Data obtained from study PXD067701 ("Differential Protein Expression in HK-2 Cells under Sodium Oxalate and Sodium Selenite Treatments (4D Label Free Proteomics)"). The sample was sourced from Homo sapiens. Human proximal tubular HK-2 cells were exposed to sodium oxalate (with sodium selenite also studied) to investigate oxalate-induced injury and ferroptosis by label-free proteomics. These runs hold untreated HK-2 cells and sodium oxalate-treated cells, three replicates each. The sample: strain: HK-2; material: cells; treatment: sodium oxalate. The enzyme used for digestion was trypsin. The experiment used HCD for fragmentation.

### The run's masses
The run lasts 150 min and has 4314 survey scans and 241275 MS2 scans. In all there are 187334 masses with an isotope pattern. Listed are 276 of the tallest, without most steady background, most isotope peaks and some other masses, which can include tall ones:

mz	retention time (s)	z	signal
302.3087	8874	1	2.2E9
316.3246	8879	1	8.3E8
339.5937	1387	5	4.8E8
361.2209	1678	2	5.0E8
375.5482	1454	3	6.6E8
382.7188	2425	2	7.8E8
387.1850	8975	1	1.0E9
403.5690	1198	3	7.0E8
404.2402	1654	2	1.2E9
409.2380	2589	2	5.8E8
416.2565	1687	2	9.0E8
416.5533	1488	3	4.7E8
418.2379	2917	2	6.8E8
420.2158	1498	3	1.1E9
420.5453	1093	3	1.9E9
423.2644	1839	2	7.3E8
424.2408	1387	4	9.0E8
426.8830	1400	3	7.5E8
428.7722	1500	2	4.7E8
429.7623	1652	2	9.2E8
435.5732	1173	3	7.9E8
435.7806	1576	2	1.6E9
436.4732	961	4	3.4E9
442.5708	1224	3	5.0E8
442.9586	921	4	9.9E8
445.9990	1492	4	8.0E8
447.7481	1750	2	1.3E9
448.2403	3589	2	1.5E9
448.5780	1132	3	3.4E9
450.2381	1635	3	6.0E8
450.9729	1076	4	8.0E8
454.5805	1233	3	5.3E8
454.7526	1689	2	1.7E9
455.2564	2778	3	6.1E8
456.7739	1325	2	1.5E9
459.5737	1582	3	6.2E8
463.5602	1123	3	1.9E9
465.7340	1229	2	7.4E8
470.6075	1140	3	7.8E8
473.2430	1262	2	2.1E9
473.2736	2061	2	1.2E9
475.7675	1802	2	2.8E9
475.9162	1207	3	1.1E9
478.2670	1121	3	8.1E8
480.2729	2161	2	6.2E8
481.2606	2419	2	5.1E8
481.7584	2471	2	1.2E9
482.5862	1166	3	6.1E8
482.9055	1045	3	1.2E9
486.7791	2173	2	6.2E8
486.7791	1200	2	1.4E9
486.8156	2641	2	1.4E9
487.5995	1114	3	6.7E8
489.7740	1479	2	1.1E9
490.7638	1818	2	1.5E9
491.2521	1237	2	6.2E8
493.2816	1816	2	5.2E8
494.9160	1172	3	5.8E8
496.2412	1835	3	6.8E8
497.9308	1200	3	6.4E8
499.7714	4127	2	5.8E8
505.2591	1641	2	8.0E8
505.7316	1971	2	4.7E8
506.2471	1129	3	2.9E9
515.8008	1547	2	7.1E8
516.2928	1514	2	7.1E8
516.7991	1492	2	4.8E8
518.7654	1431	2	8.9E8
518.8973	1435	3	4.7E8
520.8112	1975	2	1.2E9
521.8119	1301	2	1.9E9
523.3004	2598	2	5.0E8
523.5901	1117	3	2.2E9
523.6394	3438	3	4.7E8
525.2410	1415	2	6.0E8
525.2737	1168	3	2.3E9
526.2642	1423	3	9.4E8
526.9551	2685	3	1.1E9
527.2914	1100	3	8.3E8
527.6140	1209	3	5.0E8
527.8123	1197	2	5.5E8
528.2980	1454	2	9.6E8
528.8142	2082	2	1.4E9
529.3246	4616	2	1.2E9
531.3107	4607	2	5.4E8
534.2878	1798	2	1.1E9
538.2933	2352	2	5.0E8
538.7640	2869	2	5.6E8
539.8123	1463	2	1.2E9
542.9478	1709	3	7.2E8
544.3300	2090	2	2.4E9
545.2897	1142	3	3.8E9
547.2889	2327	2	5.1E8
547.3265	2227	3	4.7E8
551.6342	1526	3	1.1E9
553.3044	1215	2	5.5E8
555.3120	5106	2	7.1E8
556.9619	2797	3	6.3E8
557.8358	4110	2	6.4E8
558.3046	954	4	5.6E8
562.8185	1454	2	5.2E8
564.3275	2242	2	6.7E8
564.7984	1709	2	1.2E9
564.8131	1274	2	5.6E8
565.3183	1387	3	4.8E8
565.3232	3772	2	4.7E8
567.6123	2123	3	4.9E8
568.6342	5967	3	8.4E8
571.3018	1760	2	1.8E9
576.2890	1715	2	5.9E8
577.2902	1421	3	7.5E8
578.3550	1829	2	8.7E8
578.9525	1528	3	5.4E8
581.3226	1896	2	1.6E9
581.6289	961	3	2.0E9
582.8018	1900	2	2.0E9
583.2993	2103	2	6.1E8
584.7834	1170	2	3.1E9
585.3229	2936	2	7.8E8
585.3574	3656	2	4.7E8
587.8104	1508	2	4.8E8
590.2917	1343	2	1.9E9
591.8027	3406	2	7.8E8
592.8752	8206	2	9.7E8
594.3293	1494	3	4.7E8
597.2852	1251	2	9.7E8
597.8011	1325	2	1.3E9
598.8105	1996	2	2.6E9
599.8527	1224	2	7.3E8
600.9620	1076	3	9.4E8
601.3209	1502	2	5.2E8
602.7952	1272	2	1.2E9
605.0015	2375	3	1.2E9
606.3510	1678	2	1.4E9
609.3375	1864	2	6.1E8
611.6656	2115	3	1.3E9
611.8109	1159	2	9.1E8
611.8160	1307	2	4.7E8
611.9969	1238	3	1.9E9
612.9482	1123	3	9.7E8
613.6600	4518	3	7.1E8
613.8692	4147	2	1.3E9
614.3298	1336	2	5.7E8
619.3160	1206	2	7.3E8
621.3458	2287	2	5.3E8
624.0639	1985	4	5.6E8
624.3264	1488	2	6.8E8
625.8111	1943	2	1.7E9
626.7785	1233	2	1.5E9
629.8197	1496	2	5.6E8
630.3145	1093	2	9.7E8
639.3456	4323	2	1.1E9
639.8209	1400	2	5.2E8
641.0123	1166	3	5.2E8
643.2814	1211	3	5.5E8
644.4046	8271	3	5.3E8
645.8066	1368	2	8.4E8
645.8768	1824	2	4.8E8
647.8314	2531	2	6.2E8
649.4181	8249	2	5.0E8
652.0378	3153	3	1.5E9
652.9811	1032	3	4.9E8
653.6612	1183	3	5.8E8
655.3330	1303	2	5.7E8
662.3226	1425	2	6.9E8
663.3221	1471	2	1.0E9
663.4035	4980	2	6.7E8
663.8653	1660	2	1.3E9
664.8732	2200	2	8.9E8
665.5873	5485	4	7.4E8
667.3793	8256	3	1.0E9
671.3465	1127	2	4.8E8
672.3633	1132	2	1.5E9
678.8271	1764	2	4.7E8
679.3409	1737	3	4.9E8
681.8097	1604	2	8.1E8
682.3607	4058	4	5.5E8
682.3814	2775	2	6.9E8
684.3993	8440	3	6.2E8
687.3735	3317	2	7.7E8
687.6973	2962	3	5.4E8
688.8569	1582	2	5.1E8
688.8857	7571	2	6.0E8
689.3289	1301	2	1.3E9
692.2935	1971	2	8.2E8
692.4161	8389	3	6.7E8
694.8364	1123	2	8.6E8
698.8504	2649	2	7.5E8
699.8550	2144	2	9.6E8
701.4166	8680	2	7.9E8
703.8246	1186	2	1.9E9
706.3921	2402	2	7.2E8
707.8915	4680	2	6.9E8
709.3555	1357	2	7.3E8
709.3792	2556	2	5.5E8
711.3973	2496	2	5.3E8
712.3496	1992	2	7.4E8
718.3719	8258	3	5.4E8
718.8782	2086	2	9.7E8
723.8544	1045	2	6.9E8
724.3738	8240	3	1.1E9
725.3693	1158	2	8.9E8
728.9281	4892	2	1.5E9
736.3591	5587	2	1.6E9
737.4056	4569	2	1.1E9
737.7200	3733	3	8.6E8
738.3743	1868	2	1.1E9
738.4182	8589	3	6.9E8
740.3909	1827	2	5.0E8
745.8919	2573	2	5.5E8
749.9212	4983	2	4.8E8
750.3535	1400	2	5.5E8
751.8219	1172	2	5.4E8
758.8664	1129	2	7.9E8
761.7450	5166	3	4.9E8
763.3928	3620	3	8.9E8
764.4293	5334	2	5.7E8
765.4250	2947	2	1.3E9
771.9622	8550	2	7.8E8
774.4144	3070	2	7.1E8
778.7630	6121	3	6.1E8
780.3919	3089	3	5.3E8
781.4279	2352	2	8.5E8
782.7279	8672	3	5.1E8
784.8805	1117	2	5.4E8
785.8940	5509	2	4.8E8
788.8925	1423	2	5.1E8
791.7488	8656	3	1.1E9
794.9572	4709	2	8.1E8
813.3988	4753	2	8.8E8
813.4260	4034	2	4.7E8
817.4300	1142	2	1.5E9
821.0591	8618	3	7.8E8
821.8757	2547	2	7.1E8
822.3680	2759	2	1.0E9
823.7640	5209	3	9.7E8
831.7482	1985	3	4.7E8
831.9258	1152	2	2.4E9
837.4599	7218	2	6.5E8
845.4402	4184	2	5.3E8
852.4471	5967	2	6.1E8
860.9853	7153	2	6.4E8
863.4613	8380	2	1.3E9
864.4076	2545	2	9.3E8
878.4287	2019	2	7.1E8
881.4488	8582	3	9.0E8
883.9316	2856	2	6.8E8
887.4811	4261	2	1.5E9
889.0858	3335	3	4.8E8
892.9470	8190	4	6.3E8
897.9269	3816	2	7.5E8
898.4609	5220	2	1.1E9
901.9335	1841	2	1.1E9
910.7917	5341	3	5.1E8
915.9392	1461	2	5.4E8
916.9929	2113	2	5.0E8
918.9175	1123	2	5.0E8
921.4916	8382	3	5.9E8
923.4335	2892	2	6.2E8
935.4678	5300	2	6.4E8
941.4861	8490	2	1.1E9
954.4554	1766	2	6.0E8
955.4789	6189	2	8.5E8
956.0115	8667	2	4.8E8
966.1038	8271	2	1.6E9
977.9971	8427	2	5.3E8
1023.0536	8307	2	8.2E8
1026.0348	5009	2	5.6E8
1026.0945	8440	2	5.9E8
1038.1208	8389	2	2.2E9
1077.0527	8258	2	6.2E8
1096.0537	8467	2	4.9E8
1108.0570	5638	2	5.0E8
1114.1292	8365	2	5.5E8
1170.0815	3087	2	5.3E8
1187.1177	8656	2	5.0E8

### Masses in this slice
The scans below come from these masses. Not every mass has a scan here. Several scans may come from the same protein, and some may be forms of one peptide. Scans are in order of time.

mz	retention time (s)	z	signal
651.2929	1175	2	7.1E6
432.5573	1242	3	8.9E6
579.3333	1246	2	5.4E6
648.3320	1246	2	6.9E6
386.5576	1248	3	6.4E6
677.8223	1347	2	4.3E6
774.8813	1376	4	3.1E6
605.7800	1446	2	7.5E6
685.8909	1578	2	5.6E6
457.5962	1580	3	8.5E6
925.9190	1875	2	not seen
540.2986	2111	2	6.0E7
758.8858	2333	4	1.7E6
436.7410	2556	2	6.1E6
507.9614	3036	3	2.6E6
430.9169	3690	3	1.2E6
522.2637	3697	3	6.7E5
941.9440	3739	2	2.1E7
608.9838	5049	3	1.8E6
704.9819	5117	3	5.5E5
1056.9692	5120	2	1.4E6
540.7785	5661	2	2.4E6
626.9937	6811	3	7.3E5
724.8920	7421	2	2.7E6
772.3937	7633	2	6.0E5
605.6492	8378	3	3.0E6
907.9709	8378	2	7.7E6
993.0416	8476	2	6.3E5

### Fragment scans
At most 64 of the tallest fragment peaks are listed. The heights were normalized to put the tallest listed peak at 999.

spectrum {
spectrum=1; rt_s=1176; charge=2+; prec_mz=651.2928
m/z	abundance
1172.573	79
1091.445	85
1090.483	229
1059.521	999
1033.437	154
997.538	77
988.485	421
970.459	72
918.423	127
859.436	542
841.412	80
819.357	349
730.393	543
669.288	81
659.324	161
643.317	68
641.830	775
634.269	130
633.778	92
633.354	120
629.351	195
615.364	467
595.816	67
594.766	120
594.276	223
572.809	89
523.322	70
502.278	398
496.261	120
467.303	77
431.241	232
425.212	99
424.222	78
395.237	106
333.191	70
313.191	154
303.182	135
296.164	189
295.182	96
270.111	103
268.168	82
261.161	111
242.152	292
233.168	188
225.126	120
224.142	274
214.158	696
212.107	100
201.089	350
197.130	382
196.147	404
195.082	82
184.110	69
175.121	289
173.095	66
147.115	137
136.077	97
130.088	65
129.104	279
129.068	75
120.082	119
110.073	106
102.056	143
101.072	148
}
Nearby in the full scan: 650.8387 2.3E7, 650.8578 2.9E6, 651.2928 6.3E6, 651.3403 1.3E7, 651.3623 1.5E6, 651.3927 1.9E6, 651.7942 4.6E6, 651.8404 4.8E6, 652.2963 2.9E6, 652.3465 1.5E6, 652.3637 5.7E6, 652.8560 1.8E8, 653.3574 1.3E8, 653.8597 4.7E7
Hits:
* NPGDVC(+57.02)YYASR (confidence 0.90)
Protein: Collagen alpha-2(IV) chain (COL4A2, P08572)
Peak labels: 175.121 -> y1 | 333.191 -> y3 | 496.261 -> y4 | 659.324 -> y5 | 819.357 -> y6 | 918.423 -> y7 | 1033.437 -> y8 | 1090.483 -> y9 | 594.276 -> y10²⁺ | 212.107 -> b2 | 195.082 -> b2-NH3 | 184.110 -> a2 | 136.077 -> Y immonium

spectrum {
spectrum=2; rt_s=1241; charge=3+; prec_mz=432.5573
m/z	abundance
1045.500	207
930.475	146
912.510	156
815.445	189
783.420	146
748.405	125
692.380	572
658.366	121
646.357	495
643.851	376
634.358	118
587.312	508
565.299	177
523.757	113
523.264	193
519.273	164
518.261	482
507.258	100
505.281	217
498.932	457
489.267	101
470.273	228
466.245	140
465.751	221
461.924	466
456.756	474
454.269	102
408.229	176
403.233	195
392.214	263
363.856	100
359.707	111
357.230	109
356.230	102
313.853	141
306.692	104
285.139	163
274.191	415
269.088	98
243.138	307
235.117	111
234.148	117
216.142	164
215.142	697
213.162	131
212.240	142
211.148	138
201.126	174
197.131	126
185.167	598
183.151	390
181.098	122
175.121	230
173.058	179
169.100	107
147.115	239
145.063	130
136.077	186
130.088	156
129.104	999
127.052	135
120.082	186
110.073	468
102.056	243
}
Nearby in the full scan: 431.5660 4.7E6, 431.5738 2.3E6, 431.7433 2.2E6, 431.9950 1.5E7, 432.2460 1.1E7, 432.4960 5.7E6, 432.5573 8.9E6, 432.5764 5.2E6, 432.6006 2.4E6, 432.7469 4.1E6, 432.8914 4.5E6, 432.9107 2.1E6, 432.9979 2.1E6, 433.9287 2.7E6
Hits:
* DGNPPPHFSISK (confidence 0.99)
Protein: Cell surface glycoprotein MUC18 (MCAM, P43121)
Peak labels: 147.115 -> y1 | 234.148 -> y2 | 359.707 -> y6²⁺ | 815.445 -> y7 | 408.229 -> y7²⁺ | 912.510 -> y8 | 456.756 -> y8²⁺ | 505.281 -> y9²⁺ | 173.058 -> b2 | 129.104 -> y1-H2O | 130.088 -> y1-NH3 | 269.088 -> b3-H2O | 1045.500 -> b10-NH3 | 145.063 -> a2 | 110.073 -> H immonium | 120.082 -> F immonium

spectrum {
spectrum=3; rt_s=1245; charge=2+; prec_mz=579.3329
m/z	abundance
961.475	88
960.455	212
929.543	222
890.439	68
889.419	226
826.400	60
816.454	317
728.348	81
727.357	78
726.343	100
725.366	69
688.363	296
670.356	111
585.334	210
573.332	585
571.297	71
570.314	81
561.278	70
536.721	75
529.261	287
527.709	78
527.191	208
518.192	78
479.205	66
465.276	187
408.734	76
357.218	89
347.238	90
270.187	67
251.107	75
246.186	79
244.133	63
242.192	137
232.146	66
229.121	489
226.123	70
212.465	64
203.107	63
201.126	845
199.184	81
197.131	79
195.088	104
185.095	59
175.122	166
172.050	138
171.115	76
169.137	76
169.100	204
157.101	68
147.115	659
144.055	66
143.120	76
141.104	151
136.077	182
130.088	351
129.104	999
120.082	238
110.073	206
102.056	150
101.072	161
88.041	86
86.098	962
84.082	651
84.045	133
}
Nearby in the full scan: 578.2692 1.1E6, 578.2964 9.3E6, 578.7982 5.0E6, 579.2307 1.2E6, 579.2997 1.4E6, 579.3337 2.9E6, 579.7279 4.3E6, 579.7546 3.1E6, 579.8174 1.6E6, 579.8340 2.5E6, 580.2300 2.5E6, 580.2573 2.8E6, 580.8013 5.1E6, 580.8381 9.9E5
Hits:
* DILKDPETVK (confidence 0.99)
Protein: Exportin-1 (XPO1, O14980)
Peak labels: 147.115 -> y1 | 246.186 -> y2 | 347.238 -> y3 | 573.332 -> y5 | 688.363 -> y6 | 816.454 -> y7 | 408.734 -> y7²⁺ | 929.543 -> y8 | 465.276 -> y8²⁺ | 229.121 -> b2 | 585.334 -> b5 | 129.104 -> y1-H2O | 130.088 -> y1-NH3 | 670.356 -> y6-H2O | 88.041 -> a1 | 201.126 -> a2 | 242.192 -> internal-LK | 244.133 -> internal-KD | 357.218 -> internal-LKD | 84.045 -> E-H2O immonium | 84.082 -> K-NH3 immonium | 86.098 -> L/I immonium | 102.056 -> E immonium

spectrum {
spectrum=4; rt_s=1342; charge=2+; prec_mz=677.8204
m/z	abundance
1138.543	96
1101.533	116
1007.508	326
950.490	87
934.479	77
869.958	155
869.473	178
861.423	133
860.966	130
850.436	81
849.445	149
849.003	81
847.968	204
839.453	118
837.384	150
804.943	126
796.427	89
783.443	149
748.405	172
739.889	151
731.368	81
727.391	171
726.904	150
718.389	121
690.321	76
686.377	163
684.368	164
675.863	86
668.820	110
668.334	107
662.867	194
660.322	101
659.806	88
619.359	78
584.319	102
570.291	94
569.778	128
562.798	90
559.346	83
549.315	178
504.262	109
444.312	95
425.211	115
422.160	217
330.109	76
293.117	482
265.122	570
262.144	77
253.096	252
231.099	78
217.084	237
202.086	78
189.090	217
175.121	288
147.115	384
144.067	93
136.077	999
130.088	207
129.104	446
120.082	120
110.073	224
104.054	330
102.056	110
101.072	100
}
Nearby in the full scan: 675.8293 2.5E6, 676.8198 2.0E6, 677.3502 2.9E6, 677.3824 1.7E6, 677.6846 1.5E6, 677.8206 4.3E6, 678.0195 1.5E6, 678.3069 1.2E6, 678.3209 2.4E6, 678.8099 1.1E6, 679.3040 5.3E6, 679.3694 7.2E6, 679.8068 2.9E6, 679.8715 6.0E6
Hits:
* DTMGTYHGMTLK (confidence 0.99)
Protein: Parafibromin (CDC73, Q6P1J9)
Peak labels: 147.115 -> y1 | 549.315 -> y5 | 686.377 -> y6 | 849.445 -> y7 | 950.490 -> y8 | 1007.508 -> y9 | 504.262 -> y9²⁺ | 1138.543 -> y10 | 569.778 -> y10²⁺ | 217.084 -> b2 | 129.104 -> y1-H2O | 130.088 -> y1-NH3 | 330.109 -> b3-H2O | 189.090 -> a2 | 668.820 -> p-H2O²⁺ | 104.054 -> M immonium | 110.073 -> H immonium | 136.077 -> Y immonium

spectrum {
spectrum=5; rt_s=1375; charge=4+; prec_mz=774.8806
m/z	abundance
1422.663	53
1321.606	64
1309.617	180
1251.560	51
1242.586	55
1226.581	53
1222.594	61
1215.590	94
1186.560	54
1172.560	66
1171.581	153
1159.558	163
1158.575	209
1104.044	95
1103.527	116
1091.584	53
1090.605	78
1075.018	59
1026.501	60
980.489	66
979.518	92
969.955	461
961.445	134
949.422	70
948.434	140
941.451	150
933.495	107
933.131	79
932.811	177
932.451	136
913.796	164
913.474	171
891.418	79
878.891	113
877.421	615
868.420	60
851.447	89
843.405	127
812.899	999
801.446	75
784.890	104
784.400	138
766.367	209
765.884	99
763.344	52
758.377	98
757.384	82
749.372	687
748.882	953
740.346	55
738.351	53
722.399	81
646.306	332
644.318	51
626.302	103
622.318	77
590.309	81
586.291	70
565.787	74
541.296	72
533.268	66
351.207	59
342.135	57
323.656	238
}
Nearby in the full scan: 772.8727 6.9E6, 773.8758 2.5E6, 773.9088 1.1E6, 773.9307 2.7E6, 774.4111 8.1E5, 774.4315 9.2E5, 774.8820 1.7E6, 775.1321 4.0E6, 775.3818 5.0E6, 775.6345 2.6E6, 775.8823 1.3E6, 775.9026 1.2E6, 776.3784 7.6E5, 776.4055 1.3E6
Hits:
* GDEGPIGHQGPIGQEGAP(+15.99)GRP(+15.99)GSPGLP(+15.99)GM(+15.99)PGR (confidence 0.10)
* GDEGPIGHQGPIGQEGAP(+15.99)GRP(+15.99)GSPGLPGM(+15.99)P(+15.99)GR (confidence 0.10)
* GDEGPIGHQGPIGQEGAPGRP(+15.99)GSP(+15.99)GLP(+15.99)GM(+15.99)PGR (confidence 0.05)
* GDEGPIGHQGPIGQEGAPGRP(+15.99)GSP(+15.99)GLPGM(+15.99)P(+15.99)GR (confidence 0.05)
Protein: Collagen alpha-2(IV) chain (COL4A2, P08572), if the peptide is right
Peak labels, assuming the first: 646.306 -> y6 | 323.656 -> y6²⁺ | 748.882 -> y15²⁺ | 784.400 -> y16²⁺ | 812.899 -> y17²⁺ | 877.421 -> y18²⁺ | 941.451 -> y19²⁺ | 969.955 -> y20²⁺ | 1026.501 -> y21²⁺ | 1075.018 -> y22²⁺ | 1103.527 -> y23²⁺ | 843.405 -> y26³⁺ | 932.451 -> y29³⁺ | 763.344 -> b8 | 948.434 -> b10 | 1158.575 -> b12 | 1215.590 -> b13 | 1309.617 -> y13-NH3 | 740.346 -> y15-NH3²⁺ | 868.420 -> y18-H2O²⁺ | 961.445 -> y20-NH3²⁺ | 590.309 -> internal-PIGHQG

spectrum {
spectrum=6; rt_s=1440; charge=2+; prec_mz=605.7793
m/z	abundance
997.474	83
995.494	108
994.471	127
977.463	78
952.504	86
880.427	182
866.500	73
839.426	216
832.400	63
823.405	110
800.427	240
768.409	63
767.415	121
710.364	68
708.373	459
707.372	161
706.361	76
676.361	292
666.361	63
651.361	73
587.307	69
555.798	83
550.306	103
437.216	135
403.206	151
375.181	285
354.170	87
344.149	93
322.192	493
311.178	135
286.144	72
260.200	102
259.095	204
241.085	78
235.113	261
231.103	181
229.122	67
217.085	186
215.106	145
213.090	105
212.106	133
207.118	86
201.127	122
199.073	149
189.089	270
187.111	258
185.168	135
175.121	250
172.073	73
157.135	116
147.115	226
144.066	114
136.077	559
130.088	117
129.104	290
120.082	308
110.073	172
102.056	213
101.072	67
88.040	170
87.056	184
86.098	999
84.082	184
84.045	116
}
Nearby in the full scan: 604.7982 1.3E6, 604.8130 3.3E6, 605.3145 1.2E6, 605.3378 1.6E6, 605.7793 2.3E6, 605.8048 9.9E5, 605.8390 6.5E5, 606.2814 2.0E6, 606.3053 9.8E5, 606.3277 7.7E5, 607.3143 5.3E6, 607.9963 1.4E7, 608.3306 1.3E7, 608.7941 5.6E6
Hits:
* DTNGDGTIDFR (confidence 0.99)
Protein: Hippocalcin-like protein 1 (HPCAL1, P37235)
Peak labels: 175.121 -> y1 | 322.192 -> y2 | 437.216 -> y3 | 550.306 -> y4 | 651.361 -> y5 | 708.373 -> y6 | 823.405 -> y7 | 880.427 -> y8 | 994.471 -> y9 | 217.085 -> b2 | 199.073 -> b2-H2O | 88.040 -> a1 | 189.089 -> a2 | 86.098 -> L/I immonium | 87.056 -> N immonium | 120.082 -> F immonium

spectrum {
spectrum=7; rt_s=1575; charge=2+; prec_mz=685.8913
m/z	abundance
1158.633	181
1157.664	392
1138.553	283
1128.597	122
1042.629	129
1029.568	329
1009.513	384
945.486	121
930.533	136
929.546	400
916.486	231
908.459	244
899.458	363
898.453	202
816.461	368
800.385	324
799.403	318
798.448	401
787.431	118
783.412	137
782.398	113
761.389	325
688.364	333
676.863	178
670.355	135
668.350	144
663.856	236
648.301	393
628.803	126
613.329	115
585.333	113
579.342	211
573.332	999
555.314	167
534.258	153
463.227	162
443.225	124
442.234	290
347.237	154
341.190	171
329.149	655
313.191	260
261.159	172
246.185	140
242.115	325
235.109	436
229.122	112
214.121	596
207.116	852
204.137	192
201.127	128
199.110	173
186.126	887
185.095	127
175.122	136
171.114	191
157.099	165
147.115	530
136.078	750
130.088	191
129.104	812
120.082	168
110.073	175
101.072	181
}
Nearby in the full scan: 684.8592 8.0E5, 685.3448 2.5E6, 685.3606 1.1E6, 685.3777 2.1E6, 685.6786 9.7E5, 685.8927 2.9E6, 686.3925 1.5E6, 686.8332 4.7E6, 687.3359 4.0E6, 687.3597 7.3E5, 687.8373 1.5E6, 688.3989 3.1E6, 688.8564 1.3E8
Compared with scan 3, this peptide measures about 213.12 Da heavier. The peaks in common include scan 3's y1, y2, y3, y5, y6, y7 and y8. Shifted by that mass: that scan's b2 to 442.234 (b4 here), b5 to 798.448 (b7 here).
Hits:
* NVDILKDPETVK (confidence 0.99)
Protein: Exportin-1 (XPO1, O14980)
Peak labels: 147.115 -> y1 | 246.185 -> y2 | 347.237 -> y3 | 573.332 -> y5 | 688.364 -> y6 | 816.461 -> y7 | 929.546 -> y8 | 1042.629 -> y9 | 1157.664 -> y10 | 214.121 -> b2 | 329.149 -> b3 | 442.234 -> b4 | 555.314 -> b5 | 798.448 -> b7 | 129.104 -> y1-H2O | 130.088 -> y1-NH3 | 670.355 -> y6-H2O | 186.126 -> a2 | 341.190 -> internal-KDP

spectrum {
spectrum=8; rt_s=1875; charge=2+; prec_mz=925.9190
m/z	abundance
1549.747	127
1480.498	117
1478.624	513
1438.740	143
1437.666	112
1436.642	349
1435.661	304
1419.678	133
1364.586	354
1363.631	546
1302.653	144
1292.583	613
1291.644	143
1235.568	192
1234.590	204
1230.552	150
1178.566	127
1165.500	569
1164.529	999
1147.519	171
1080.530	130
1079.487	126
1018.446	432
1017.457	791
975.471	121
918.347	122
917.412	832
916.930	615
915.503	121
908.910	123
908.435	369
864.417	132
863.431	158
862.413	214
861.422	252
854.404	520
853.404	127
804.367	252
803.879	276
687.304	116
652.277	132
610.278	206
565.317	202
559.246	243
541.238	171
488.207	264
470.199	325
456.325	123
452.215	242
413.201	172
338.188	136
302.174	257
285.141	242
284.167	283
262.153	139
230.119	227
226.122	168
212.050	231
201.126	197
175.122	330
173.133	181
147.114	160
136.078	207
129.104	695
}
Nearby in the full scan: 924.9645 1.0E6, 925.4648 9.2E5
Hits:
* EDKDAQFYC(+57.02)ELNYR (confidence 0.99)
Protein: Cell surface glycoprotein MUC18 (MCAM, P43121)
Peak labels: 175.122 -> y1 | 338.188 -> y2 | 565.317 -> y4 | 854.404 -> y6 | 1017.457 -> y7 | 1164.529 -> y8 | 1292.583 -> y9 | 1363.631 -> y10 | 803.879 -> y12²⁺ | 488.207 -> b4 | 559.246 -> b5 | 687.304 -> b6 | 1147.519 -> y8-NH3 | 470.199 -> b4-H2O | 541.238 -> b5-H2O | 917.412 -> p-NH3²⁺ | 136.078 -> Y immonium

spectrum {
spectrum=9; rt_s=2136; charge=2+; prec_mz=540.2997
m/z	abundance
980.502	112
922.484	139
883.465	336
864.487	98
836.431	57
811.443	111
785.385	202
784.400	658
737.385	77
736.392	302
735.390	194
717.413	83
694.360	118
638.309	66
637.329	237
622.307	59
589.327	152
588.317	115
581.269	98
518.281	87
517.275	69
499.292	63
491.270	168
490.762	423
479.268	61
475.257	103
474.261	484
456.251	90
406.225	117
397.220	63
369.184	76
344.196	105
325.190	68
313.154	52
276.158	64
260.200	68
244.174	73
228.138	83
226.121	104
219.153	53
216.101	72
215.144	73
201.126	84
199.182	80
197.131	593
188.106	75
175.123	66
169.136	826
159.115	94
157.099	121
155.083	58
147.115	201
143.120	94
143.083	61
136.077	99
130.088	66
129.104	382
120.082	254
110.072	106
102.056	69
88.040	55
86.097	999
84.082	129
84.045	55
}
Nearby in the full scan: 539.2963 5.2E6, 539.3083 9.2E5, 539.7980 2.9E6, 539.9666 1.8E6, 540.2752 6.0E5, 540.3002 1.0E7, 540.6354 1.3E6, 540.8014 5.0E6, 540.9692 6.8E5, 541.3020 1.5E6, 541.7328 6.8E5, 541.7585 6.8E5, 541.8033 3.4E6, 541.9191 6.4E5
Hits:
* VPVFYPTEK (confidence 0.99)
Protein: Cell surface glycoprotein MUC18 (MCAM, P43121)
Peak labels: 147.115 -> y1 | 276.158 -> y2 | 474.261 -> y4 | 637.329 -> y5 | 784.400 -> y6 | 883.465 -> y7 | 490.762 -> y8²⁺ | 197.131 -> b2 | 129.104 -> y1-H2O | 130.088 -> y1-NH3 | 456.251 -> y4-H2O | 588.317 -> b5-H2O | 169.136 -> a2 | 84.045 -> E-H2O immonium | 84.082 -> K-NH3 immonium | 102.056 -> E immonium | 120.082 -> F immonium | 136.077 -> Y immonium

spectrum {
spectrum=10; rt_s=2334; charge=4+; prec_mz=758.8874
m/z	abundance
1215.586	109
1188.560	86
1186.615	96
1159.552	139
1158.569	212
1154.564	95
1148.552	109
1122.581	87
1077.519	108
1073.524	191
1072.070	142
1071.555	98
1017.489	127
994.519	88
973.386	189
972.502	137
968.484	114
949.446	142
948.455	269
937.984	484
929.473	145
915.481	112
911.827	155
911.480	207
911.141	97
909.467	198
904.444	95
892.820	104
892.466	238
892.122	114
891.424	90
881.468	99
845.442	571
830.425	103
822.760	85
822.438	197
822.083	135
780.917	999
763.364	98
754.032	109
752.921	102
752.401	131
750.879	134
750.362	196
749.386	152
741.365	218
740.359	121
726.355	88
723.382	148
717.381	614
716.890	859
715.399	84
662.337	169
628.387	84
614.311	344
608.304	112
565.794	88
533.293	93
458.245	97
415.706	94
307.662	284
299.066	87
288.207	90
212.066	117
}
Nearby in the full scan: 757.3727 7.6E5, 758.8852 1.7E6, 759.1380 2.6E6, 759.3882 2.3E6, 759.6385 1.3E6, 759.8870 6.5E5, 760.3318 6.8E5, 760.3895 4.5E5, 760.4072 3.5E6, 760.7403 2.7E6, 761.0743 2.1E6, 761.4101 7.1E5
Hits:
* GDEGPIGHQGPIGQEGAPGRPGSPGLPGMPGR (confidence 0.99)
Protein: Collagen alpha-2(IV) chain (COL4A2, P08572)
Peak labels: 614.311 -> y6 | 307.662 -> y6²⁺ | 881.468 -> y9 | 968.484 -> y10 | 1122.581 -> y12 | 716.890 -> y15²⁺ | 752.401 -> y16²⁺ | 780.917 -> y17²⁺ | 845.442 -> y18²⁺ | 909.467 -> y19²⁺ | 937.984 -> y20²⁺ | 994.519 -> y21²⁺ | 1071.555 -> y23²⁺ | 822.083 -> y26³⁺ | 892.122 -> y28³⁺ | 911.141 -> y29³⁺ | 1158.569 -> b12 | 1215.586 -> b13 | 608.304 -> b13²⁺ | 750.362 -> b24³⁺ | 929.473 -> y20-NH3²⁺ | 911.480 -> y29³⁺ 13C

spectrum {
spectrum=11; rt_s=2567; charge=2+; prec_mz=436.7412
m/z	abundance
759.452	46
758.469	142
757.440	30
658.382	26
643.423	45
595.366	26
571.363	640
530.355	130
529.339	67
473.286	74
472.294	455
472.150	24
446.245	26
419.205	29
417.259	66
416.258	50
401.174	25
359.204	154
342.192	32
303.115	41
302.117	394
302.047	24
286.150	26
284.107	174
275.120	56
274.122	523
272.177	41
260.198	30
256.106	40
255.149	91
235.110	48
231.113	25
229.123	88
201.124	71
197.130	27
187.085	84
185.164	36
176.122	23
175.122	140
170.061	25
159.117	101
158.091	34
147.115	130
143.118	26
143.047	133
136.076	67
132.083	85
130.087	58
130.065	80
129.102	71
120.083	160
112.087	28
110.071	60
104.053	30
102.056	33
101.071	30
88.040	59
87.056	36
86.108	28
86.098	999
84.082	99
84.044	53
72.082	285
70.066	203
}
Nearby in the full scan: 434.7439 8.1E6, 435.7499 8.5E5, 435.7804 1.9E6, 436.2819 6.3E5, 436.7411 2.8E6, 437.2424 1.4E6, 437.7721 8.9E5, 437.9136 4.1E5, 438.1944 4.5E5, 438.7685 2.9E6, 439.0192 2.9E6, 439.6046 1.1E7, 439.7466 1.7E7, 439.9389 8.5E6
Hits:
* DWVLSPR (confidence 0.99)
Protein: Growth/differentiation factor 15 (GDF15, Q99988)
Peak labels: 175.122 -> y1 | 272.177 -> y2 | 359.204 -> y3 | 472.294 -> y4 | 571.363 -> y5 | 757.440 -> y6 | 302.117 -> b2 | 158.091 -> y1-NH3 | 255.149 -> y2-NH3 | 284.107 -> b2-H2O | 88.040 -> a1 | 274.122 -> a2 | 70.066 -> P immonium | 72.082 -> V immonium | 86.098 -> L/I immonium | 112.087 -> R-NH3 immonium

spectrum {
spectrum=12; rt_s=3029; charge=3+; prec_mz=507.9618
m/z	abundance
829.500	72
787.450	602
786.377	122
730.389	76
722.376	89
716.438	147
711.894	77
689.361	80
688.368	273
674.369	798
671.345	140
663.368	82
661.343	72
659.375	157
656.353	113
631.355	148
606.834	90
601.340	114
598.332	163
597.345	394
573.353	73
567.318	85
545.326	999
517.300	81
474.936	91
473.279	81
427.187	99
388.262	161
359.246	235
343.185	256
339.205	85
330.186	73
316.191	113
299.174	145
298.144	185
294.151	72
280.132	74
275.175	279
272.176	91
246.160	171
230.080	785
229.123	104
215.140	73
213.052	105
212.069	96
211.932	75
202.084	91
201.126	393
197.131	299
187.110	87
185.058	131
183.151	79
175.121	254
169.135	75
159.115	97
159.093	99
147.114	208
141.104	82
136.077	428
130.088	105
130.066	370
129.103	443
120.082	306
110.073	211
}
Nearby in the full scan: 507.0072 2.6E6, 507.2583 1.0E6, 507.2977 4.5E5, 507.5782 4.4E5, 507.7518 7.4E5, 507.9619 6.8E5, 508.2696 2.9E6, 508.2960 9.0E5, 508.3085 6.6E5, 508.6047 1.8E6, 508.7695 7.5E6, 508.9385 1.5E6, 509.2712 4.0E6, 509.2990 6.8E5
Hits:
* VPLQIDMKPEVPR (confidence 0.98)
Protein: La-related protein 1 (LARP1, Q6PKG0)
Peak labels: 175.121 -> y1 | 272.176 -> y2 | 597.345 -> y5 | 299.174 -> y5²⁺ | 606.834 -> y10²⁺ | 663.368 -> y11²⁺ | 711.894 -> y12²⁺ | 474.936 -> y12³⁺ | 197.131 -> b2 | 674.369 -> b12²⁺ | 567.318 -> b10-H2O²⁺ | 169.135 -> a2

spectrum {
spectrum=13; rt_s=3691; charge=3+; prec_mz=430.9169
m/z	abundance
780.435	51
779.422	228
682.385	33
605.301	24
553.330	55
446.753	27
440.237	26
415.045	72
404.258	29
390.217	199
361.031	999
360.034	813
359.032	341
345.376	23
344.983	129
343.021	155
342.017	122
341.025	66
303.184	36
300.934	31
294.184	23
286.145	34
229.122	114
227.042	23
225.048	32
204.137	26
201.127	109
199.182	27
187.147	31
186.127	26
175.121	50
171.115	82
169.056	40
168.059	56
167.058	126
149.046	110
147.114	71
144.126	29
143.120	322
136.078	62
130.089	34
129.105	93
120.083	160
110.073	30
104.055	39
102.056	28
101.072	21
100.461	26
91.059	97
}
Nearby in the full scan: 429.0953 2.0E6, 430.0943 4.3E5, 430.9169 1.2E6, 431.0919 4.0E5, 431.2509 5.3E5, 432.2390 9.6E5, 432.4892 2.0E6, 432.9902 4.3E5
Hits:
* GLDLLPELHQR (confidence 0.99)
Protein: Glycoprotein endo-alpha-1,2-mannosidase (MANEA, Q5SRI9)
Peak labels: 175.121 -> y1 | 303.184 -> y2 | 440.237 -> y3 | 553.330 -> y4 | 682.385 -> y5 | 779.422 -> y6 | 390.217 -> y6²⁺ | 446.753 -> y7²⁺ | 171.115 -> b2 | 286.145 -> b3 | 143.120 -> a2 | 101.072 -> Q immonium | 102.056 -> E immonium | 110.073 -> H immonium

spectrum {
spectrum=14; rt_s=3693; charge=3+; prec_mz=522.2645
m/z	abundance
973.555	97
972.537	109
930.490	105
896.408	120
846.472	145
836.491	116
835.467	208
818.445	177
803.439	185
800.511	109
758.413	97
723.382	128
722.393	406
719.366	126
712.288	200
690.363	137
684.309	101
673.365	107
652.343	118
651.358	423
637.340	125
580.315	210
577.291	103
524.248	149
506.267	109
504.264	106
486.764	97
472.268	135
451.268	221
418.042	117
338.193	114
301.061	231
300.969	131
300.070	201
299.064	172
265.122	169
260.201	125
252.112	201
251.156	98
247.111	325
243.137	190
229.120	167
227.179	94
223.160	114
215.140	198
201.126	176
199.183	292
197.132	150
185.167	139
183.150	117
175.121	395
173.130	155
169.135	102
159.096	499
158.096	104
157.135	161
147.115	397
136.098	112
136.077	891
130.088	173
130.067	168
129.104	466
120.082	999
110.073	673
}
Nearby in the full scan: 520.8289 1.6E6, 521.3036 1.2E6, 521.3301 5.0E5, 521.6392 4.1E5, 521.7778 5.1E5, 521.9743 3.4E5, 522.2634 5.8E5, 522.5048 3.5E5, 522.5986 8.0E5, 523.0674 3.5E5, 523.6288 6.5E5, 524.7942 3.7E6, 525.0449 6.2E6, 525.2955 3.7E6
Hits:
* EYWNHLAAELYR (confidence 0.99)
Protein: Exportin-1 (XPO1, O14980)
Peak labels: 175.121 -> y1 | 451.268 -> y3 | 580.315 -> y4 | 651.358 -> y5 | 722.393 -> y6 | 835.467 -> y7 | 972.537 -> y8 | 486.764 -> y8²⁺ | 158.096 -> y1-NH3 | 818.445 -> y7-NH3 | 712.288 -> b5-H2O | 896.408 -> b7-H2O | 265.122 -> a2 | 110.073 -> H immonium | 136.077 -> Y immonium | 159.096 -> W immonium

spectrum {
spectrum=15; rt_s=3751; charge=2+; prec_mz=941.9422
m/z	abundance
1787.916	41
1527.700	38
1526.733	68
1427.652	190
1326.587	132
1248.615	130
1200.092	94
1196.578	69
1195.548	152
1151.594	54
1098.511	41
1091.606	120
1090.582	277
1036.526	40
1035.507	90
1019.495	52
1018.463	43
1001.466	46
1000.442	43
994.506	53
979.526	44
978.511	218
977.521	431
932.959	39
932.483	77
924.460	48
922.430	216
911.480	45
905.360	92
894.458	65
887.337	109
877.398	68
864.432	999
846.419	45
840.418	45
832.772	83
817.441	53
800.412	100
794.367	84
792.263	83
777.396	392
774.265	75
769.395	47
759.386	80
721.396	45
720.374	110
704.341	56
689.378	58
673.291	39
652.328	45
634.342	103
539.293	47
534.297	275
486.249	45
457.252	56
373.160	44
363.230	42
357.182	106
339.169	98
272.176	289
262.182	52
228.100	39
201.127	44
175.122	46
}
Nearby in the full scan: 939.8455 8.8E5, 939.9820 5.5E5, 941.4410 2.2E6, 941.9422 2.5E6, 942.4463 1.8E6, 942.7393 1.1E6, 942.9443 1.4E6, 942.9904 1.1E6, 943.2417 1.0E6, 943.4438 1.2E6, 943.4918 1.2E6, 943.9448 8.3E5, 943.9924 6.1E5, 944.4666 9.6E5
Hits:
* EVQVTMC(+57.02)IGAC(+57.02)PSQFR (confidence 0.90)
Protein: Growth/differentiation factor 15 (GDF15, Q99988)
Peak labels: 175.122 -> y1 | 634.342 -> y5 | 794.367 -> y6 | 922.430 -> y8 | 1035.507 -> y9 | 1195.548 -> y10 | 1326.587 -> y11 | 1427.652 -> y12 | 1526.733 -> y13 | 877.398 -> y15²⁺ | 357.182 -> b3 | 1018.463 -> b9 | 339.169 -> b3-H2O | 539.293 -> b5-H2O | 1000.442 -> b9-H2O | 1001.466 -> b9-NH3 | 201.127 -> a2

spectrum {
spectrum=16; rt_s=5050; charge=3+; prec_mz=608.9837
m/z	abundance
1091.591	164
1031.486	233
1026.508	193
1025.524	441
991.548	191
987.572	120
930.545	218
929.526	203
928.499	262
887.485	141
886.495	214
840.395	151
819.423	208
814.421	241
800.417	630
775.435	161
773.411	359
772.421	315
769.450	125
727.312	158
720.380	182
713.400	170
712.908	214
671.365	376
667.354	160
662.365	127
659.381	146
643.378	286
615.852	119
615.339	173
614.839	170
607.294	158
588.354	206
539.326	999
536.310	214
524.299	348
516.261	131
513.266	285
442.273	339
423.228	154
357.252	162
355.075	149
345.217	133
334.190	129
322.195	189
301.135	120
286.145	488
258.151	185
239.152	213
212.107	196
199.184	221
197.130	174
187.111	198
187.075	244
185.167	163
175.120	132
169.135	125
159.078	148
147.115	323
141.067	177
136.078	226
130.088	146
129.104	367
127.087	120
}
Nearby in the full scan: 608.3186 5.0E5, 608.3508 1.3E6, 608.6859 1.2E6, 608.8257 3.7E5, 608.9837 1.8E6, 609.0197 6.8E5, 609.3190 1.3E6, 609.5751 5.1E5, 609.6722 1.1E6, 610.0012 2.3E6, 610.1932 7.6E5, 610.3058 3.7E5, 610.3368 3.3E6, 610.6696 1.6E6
Hits:
* ILTEHGYRFTTMAER (confidence 0.60)
Protein: POTE ankyrin domain family member F (POTEF, A5A3E0), if the peptide is right
Peak labels: 175.120 -> y1 | 607.294 -> y5 | 814.421 -> b7 | 199.184 -> a2 | 136.078 -> Y immonium

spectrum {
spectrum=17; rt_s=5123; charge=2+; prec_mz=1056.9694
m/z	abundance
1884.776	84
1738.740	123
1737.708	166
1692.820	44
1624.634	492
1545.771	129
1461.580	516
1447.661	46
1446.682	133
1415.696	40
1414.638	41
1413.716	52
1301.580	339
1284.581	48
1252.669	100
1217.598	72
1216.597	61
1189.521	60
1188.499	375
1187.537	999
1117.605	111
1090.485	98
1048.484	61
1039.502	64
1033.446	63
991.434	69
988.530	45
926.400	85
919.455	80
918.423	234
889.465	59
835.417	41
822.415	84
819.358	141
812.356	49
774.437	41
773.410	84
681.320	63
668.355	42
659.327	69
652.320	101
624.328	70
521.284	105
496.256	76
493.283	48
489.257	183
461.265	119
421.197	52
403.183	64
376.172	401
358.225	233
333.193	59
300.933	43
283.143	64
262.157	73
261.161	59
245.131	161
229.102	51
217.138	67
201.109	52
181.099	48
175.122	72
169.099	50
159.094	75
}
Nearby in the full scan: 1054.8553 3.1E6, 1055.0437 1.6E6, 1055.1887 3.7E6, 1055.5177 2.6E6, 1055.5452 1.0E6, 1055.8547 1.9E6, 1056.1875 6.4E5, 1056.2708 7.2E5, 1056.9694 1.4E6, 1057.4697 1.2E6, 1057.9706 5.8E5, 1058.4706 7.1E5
Relative to scan 1, this peptide measures about 811.35 Da heavier. The peaks in common include that scan's y1, y3, y4, y5, y6, y7, y8 and y9.
Hits:
* MPFLYC(+57.02)NPGDVC(+57.02)YYASR (confidence 0.99)
Protein: Collagen alpha-2(IV) chain (COL4A2, P08572)
Peak labels: 175.122 -> y1 | 262.157 -> y2 | 333.193 -> y3 | 496.256 -> y4 | 659.327 -> y5 | 819.358 -> y6 | 918.423 -> y7 | 1033.446 -> y8 | 1090.485 -> y9 | 1187.537 -> y10 | 1301.580 -> y11 | 1461.580 -> y12 | 1624.634 -> y13 | 1737.708 -> y14 | 1884.776 -> y15 | 991.434 -> y16²⁺ | 229.102 -> b2 | 376.172 -> b3 | 489.257 -> b4 | 652.320 -> b5 | 812.356 -> b6 | 926.400 -> b7 | 245.131 -> y2-NH3 | 201.109 -> a2 | 461.265 -> a4 | 624.328 -> a5 | 261.161 -> internal-FL | 521.284 -> internal-PFLY

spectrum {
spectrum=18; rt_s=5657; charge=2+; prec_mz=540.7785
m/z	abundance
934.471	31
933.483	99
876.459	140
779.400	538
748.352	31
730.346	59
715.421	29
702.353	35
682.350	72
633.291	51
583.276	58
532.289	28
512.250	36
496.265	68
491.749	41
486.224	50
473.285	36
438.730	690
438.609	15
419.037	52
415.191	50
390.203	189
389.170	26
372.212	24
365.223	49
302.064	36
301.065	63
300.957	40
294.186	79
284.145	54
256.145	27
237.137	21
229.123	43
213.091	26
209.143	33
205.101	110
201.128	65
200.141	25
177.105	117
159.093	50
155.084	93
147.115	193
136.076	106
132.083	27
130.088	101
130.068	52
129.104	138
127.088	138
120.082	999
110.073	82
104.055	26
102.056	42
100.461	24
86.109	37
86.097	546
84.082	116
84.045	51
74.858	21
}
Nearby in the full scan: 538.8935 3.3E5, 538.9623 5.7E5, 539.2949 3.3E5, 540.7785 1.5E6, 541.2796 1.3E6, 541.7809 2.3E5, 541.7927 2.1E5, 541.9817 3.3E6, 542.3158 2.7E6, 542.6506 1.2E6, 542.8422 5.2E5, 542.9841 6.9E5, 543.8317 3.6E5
Hits:
* FGPPWMAFK (confidence 0.99)
Protein: Cell surface glycoprotein MUC18 (MCAM, P43121)
Peak labels: 147.115 -> y1 | 294.186 -> y2 | 365.223 -> y3 | 496.265 -> y4 | 682.350 -> y5 | 779.400 -> y6 | 390.203 -> y6²⁺ | 876.459 -> y7 | 438.730 -> y7²⁺ | 933.483 -> y8 | 205.101 -> b2 | 129.104 -> y1-H2O | 130.088 -> y1-NH3 | 284.145 -> b3-H2O | 177.105 -> a2 | 127.088 -> internal-GP-CO | 155.084 -> internal-GP | 389.170 -> internal-WMA | 486.224 -> internal-PWMA | 583.276 -> internal-PPWMA | 633.291 -> internal-PWMAF | 730.346 -> internal-PPWMAF | 84.082 -> K-NH3 immonium | 104.055 -> M immonium | 120.082 -> F immonium | 159.093 -> W immonium

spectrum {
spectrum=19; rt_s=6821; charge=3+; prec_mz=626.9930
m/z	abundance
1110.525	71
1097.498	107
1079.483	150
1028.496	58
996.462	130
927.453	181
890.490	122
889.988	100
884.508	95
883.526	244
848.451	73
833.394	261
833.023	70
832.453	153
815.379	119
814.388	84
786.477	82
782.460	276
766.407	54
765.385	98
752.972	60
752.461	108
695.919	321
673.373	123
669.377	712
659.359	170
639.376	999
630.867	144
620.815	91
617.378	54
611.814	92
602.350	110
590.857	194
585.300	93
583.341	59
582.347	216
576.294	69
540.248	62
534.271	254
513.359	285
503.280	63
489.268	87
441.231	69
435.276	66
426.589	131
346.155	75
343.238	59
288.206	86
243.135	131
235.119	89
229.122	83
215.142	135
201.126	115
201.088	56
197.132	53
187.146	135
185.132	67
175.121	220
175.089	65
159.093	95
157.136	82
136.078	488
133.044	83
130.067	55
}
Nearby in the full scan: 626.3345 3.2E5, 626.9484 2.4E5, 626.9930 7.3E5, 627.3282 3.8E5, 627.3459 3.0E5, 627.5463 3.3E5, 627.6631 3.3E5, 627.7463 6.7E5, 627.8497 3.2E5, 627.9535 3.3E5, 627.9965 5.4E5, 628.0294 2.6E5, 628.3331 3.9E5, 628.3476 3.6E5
Hits:
* HPEGLPSDYTISFLFR (confidence 0.99)
Protein: Collagen alpha-1(XIV) chain (COL14A1, Q05707)
Peak labels: 175.121 -> y1 | 435.276 -> y3 | 582.347 -> y4 | 669.377 -> y5 | 782.460 -> y6 | 883.526 -> y7 | 235.119 -> b2 | 534.271 -> b5 | 833.394 -> b8 | 996.462 -> b9 | 1097.498 -> b10 | 346.155 -> b3-H2O | 815.379 -> b8-H2O | 1079.483 -> b10-H2O | 540.248 -> b10-H2O²⁺ | 136.078 -> Y immonium

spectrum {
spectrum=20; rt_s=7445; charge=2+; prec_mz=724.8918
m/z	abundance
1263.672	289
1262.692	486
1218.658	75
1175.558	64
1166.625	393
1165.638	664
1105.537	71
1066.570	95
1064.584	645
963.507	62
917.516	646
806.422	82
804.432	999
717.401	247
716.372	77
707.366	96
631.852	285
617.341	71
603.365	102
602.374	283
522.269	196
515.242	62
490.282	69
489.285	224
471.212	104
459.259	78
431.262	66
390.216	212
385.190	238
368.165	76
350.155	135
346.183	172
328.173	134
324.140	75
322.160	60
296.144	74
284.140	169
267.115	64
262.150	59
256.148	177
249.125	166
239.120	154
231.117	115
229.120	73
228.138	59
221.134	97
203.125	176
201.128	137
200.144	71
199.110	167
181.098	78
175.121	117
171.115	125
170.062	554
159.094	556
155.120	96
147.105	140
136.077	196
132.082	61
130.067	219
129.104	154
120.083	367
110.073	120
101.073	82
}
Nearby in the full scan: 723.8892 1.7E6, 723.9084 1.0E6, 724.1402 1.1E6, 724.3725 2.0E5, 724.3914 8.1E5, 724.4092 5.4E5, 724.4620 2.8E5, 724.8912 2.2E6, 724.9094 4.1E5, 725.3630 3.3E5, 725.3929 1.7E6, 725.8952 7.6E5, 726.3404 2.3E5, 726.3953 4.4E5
Hits:
* WPTFISDIVGASR (confidence 0.99)
Protein: Exportin-1 (XPO1, O14980)
Peak labels: 175.121 -> y1 | 262.150 -> y2 | 390.216 -> y4 | 489.285 -> y5 | 602.374 -> y6 | 717.401 -> y7 | 804.432 -> y8 | 917.516 -> y9 | 459.259 -> y9²⁺ | 1064.584 -> y10 | 1165.638 -> y11 | 1262.692 -> y12 | 631.852 -> y12²⁺ | 284.140 -> b2 | 385.190 -> b3 | 256.148 -> a2 | 716.372 -> p-NH3²⁺ | 171.115 -> internal-PT-CO | 181.098 -> internal-PT-H2O | 199.110 -> internal-PT | 201.128 -> internal-IS | 228.138 -> internal-VGA | 229.120 -> internal-DI | 231.117 -> internal-TF-H2O | 249.125 -> internal-TF | 346.183 -> internal-PTF | 120.083 -> F immonium | 159.094 -> W immonium

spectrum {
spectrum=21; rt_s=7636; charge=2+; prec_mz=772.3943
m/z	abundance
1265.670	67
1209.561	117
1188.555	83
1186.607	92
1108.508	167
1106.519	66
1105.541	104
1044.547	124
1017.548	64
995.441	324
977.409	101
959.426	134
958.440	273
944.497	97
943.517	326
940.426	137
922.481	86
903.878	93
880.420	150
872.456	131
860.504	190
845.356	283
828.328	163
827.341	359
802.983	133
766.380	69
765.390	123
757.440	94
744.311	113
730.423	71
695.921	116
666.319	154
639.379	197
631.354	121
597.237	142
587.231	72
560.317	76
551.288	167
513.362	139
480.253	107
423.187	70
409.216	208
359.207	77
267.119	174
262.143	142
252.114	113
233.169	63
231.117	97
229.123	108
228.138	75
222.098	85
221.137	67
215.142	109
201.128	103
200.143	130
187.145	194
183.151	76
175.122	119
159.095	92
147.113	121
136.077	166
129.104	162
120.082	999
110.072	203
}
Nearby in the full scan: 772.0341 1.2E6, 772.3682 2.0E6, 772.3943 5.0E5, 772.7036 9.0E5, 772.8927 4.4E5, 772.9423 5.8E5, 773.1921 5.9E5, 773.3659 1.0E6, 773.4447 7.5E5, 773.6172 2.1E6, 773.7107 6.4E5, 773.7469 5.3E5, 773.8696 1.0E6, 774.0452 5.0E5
Relative to scan 11, this peptide measures about 671.31 Da heavier. Shared peaks include scan 11's y1, y3 and y6.
Hits:
* EDLGWADWVLSPR (confidence 0.80)
Protein: Growth/differentiation factor 15 (GDF15, Q99988), if the peptide is right
Peak labels: 175.122 -> y1 | 359.207 -> y3 | 757.440 -> y6 | 872.456 -> y7 | 943.517 -> y8 | 1186.607 -> y10 | 159.095 -> W immonium

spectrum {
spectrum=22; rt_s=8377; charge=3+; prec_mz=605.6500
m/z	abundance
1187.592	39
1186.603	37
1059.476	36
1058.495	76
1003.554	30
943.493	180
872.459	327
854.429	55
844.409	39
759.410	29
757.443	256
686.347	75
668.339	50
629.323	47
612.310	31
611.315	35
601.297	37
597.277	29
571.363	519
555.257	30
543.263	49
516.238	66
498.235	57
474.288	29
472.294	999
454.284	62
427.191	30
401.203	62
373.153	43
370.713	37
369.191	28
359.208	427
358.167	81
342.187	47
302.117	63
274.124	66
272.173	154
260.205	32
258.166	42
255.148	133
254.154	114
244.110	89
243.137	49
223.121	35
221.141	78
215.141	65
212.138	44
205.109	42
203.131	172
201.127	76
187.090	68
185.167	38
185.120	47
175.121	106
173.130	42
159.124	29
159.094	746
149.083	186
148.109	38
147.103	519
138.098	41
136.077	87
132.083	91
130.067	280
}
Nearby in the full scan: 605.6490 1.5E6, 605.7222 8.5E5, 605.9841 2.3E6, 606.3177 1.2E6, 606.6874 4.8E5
Relative to scan 11, the neutral mass is about 942.46 Da heavier. Recurring here: that scan's y1, y2, y3, y4, y5 and y6.
Hits:
* ASLEDLGWADWVLSPR (confidence 0.99)
Protein: Growth/differentiation factor 15 (GDF15, Q99988)
Peak labels: 175.121 -> y1 | 272.173 -> y2 | 359.208 -> y3 | 472.294 -> y4 | 571.363 -> y5 | 757.443 -> y6 | 872.459 -> y7 | 943.493 -> y8 | 1186.603 -> y10 | 401.203 -> b4 | 516.238 -> b5 | 629.323 -> b6 | 686.347 -> b7 | 1058.495 -> b10 | 255.148 -> y2-NH3 | 342.187 -> y3-NH3 | 454.284 -> y4-H2O | 370.713 -> y6-NH3²⁺ | 254.154 -> b3-H2O | 611.315 -> b6-H2O | 668.339 -> b7-H2O | 854.429 -> b8-H2O | 173.130 -> internal-SL-CO | 201.127 -> internal-SL | 215.141 -> internal-LE-CO | 243.137 -> internal-LE | 244.110 -> internal-GW | 274.124 -> internal-DW-CO | 302.117 -> internal-DW | 358.167 -> internal-LED | 373.153 -> internal-WAD | 159.094 -> W immonium

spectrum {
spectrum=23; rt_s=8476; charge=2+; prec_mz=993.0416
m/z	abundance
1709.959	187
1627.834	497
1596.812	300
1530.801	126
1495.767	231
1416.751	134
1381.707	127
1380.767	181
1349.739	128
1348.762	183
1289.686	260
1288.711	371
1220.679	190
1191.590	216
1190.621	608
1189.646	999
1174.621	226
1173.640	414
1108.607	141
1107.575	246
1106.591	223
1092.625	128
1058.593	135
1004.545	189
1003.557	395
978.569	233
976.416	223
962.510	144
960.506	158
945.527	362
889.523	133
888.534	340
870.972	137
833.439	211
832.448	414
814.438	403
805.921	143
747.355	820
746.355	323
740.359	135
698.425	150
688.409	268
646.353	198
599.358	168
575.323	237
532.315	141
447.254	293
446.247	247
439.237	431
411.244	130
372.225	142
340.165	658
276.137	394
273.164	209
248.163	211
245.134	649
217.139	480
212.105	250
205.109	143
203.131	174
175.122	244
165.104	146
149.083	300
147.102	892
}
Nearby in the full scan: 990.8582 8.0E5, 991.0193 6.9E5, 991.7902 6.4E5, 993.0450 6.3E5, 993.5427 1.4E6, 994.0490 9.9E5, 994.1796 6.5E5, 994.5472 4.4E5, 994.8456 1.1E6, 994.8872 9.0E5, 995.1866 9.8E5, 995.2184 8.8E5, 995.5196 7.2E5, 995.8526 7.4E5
Hits:
* MLLPNQVWDSIIQQATK (confidence 0.99)
Protein: Exportin-1 (XPO1, O14980)
Peak labels: 248.163 -> y2 | 447.254 -> y4 | 575.323 -> y5 | 688.409 -> y6 | 888.534 -> y8 | 1003.557 -> y9 | 1189.646 -> y10 | 1288.711 -> y11 | 1416.751 -> y12 | 1530.801 -> y13 | 1627.834 -> y14 | 814.438 -> y14²⁺ | 870.972 -> y15²⁺ | 245.134 -> b2 | 805.921 -> y14-NH3²⁺ | 217.139 -> a2 | 340.165 -> internal-PNQ | 439.237 -> internal-PNQV

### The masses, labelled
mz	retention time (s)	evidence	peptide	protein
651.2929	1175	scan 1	NPGDVC(+57.02)YYASR	COL4A2
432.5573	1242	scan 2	DGNPPPHFSISK	MCAM
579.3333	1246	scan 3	DILKDPETVK	XPO1
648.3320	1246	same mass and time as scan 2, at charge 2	DGNPPPHFSISK	MCAM
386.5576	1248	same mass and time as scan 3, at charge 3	DILKDPETVK	XPO1
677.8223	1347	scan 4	DTMGTYHGMTLK	CDC73
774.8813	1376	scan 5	GDEGPIGHQGPIGQEGAP(+15.99)GRP(+15.99)GSPGLP(+15.99)GM(+15.99)PGR (only a guess)	COL4A2, if the peptide is right
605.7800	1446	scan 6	DTNGDGTIDFR	HPCAL1
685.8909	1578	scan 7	NVDILKDPETVK	XPO1
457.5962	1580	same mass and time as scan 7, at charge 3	NVDILKDPETVK	XPO1
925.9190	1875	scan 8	EDKDAQFYC(+57.02)ELNYR	MCAM
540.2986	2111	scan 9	VPVFYPTEK	MCAM
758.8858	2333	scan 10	GDEGPIGHQGPIGQEGAPGRPGSPGLPGMPGR	COL4A2
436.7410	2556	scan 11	DWVLSPR	GDF15
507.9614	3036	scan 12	VPLQIDMKPEVPR	LARP1
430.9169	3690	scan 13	GLDLLPELHQR	MANEA
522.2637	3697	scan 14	EYWNHLAAELYR	XPO1
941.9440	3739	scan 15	EVQVTMC(+57.02)IGAC(+57.02)PSQFR	GDF15
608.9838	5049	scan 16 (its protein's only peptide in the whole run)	ILTEHGYRFTTMAER (uncertain)	POTEF, if the peptide is right (rests on one peptide)
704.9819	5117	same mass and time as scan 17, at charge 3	MPFLYC(+57.02)NPGDVC(+57.02)YYASR	COL4A2
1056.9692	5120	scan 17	MPFLYC(+57.02)NPGDVC(+57.02)YYASR	COL4A2
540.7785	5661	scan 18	FGPPWMAFK	MCAM
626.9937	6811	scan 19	HPEGLPSDYTISFLFR	COL14A1
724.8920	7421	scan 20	WPTFISDIVGASR	XPO1
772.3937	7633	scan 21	EDLGWADWVLSPR (uncertain)	GDF15, if the peptide is right
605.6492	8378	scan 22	ASLEDLGWADWVLSPR	GDF15
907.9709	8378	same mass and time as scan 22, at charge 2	ASLEDLGWADWVLSPR	GDF15
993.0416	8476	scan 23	MLLPNQVWDSIIQQATK	XPO1

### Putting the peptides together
- Scans 1, 10 and 17: 3 peptides of Collagen alpha-2(IV) chain (COL4A2, P08572). These scans cover residues 1453-1484 and 1544-1560 of its 1712 residues. Scan 5 may belong here too.
- Scans 2, 8, 9 and 18: 4 peptides of Cell surface glycoprotein MUC18 (MCAM, P43121). These scans cover residues 215-228, 243-251, 275-286 and 428-436 of its 646 residues.
- Scans 3, 7, 14, 20 and 23: 5 peptides of Exportin-1 (XPO1, O14980). These scans cover residues 146-158, 371-382 and 658-686 of its 1071 residues.
- Scans 11, 15 and 22: 3 peptides of Growth/differentiation factor 15 (GDF15, Q99988). These scans cover residues 218-249 of its 308 residues. Scan 21 may belong here too.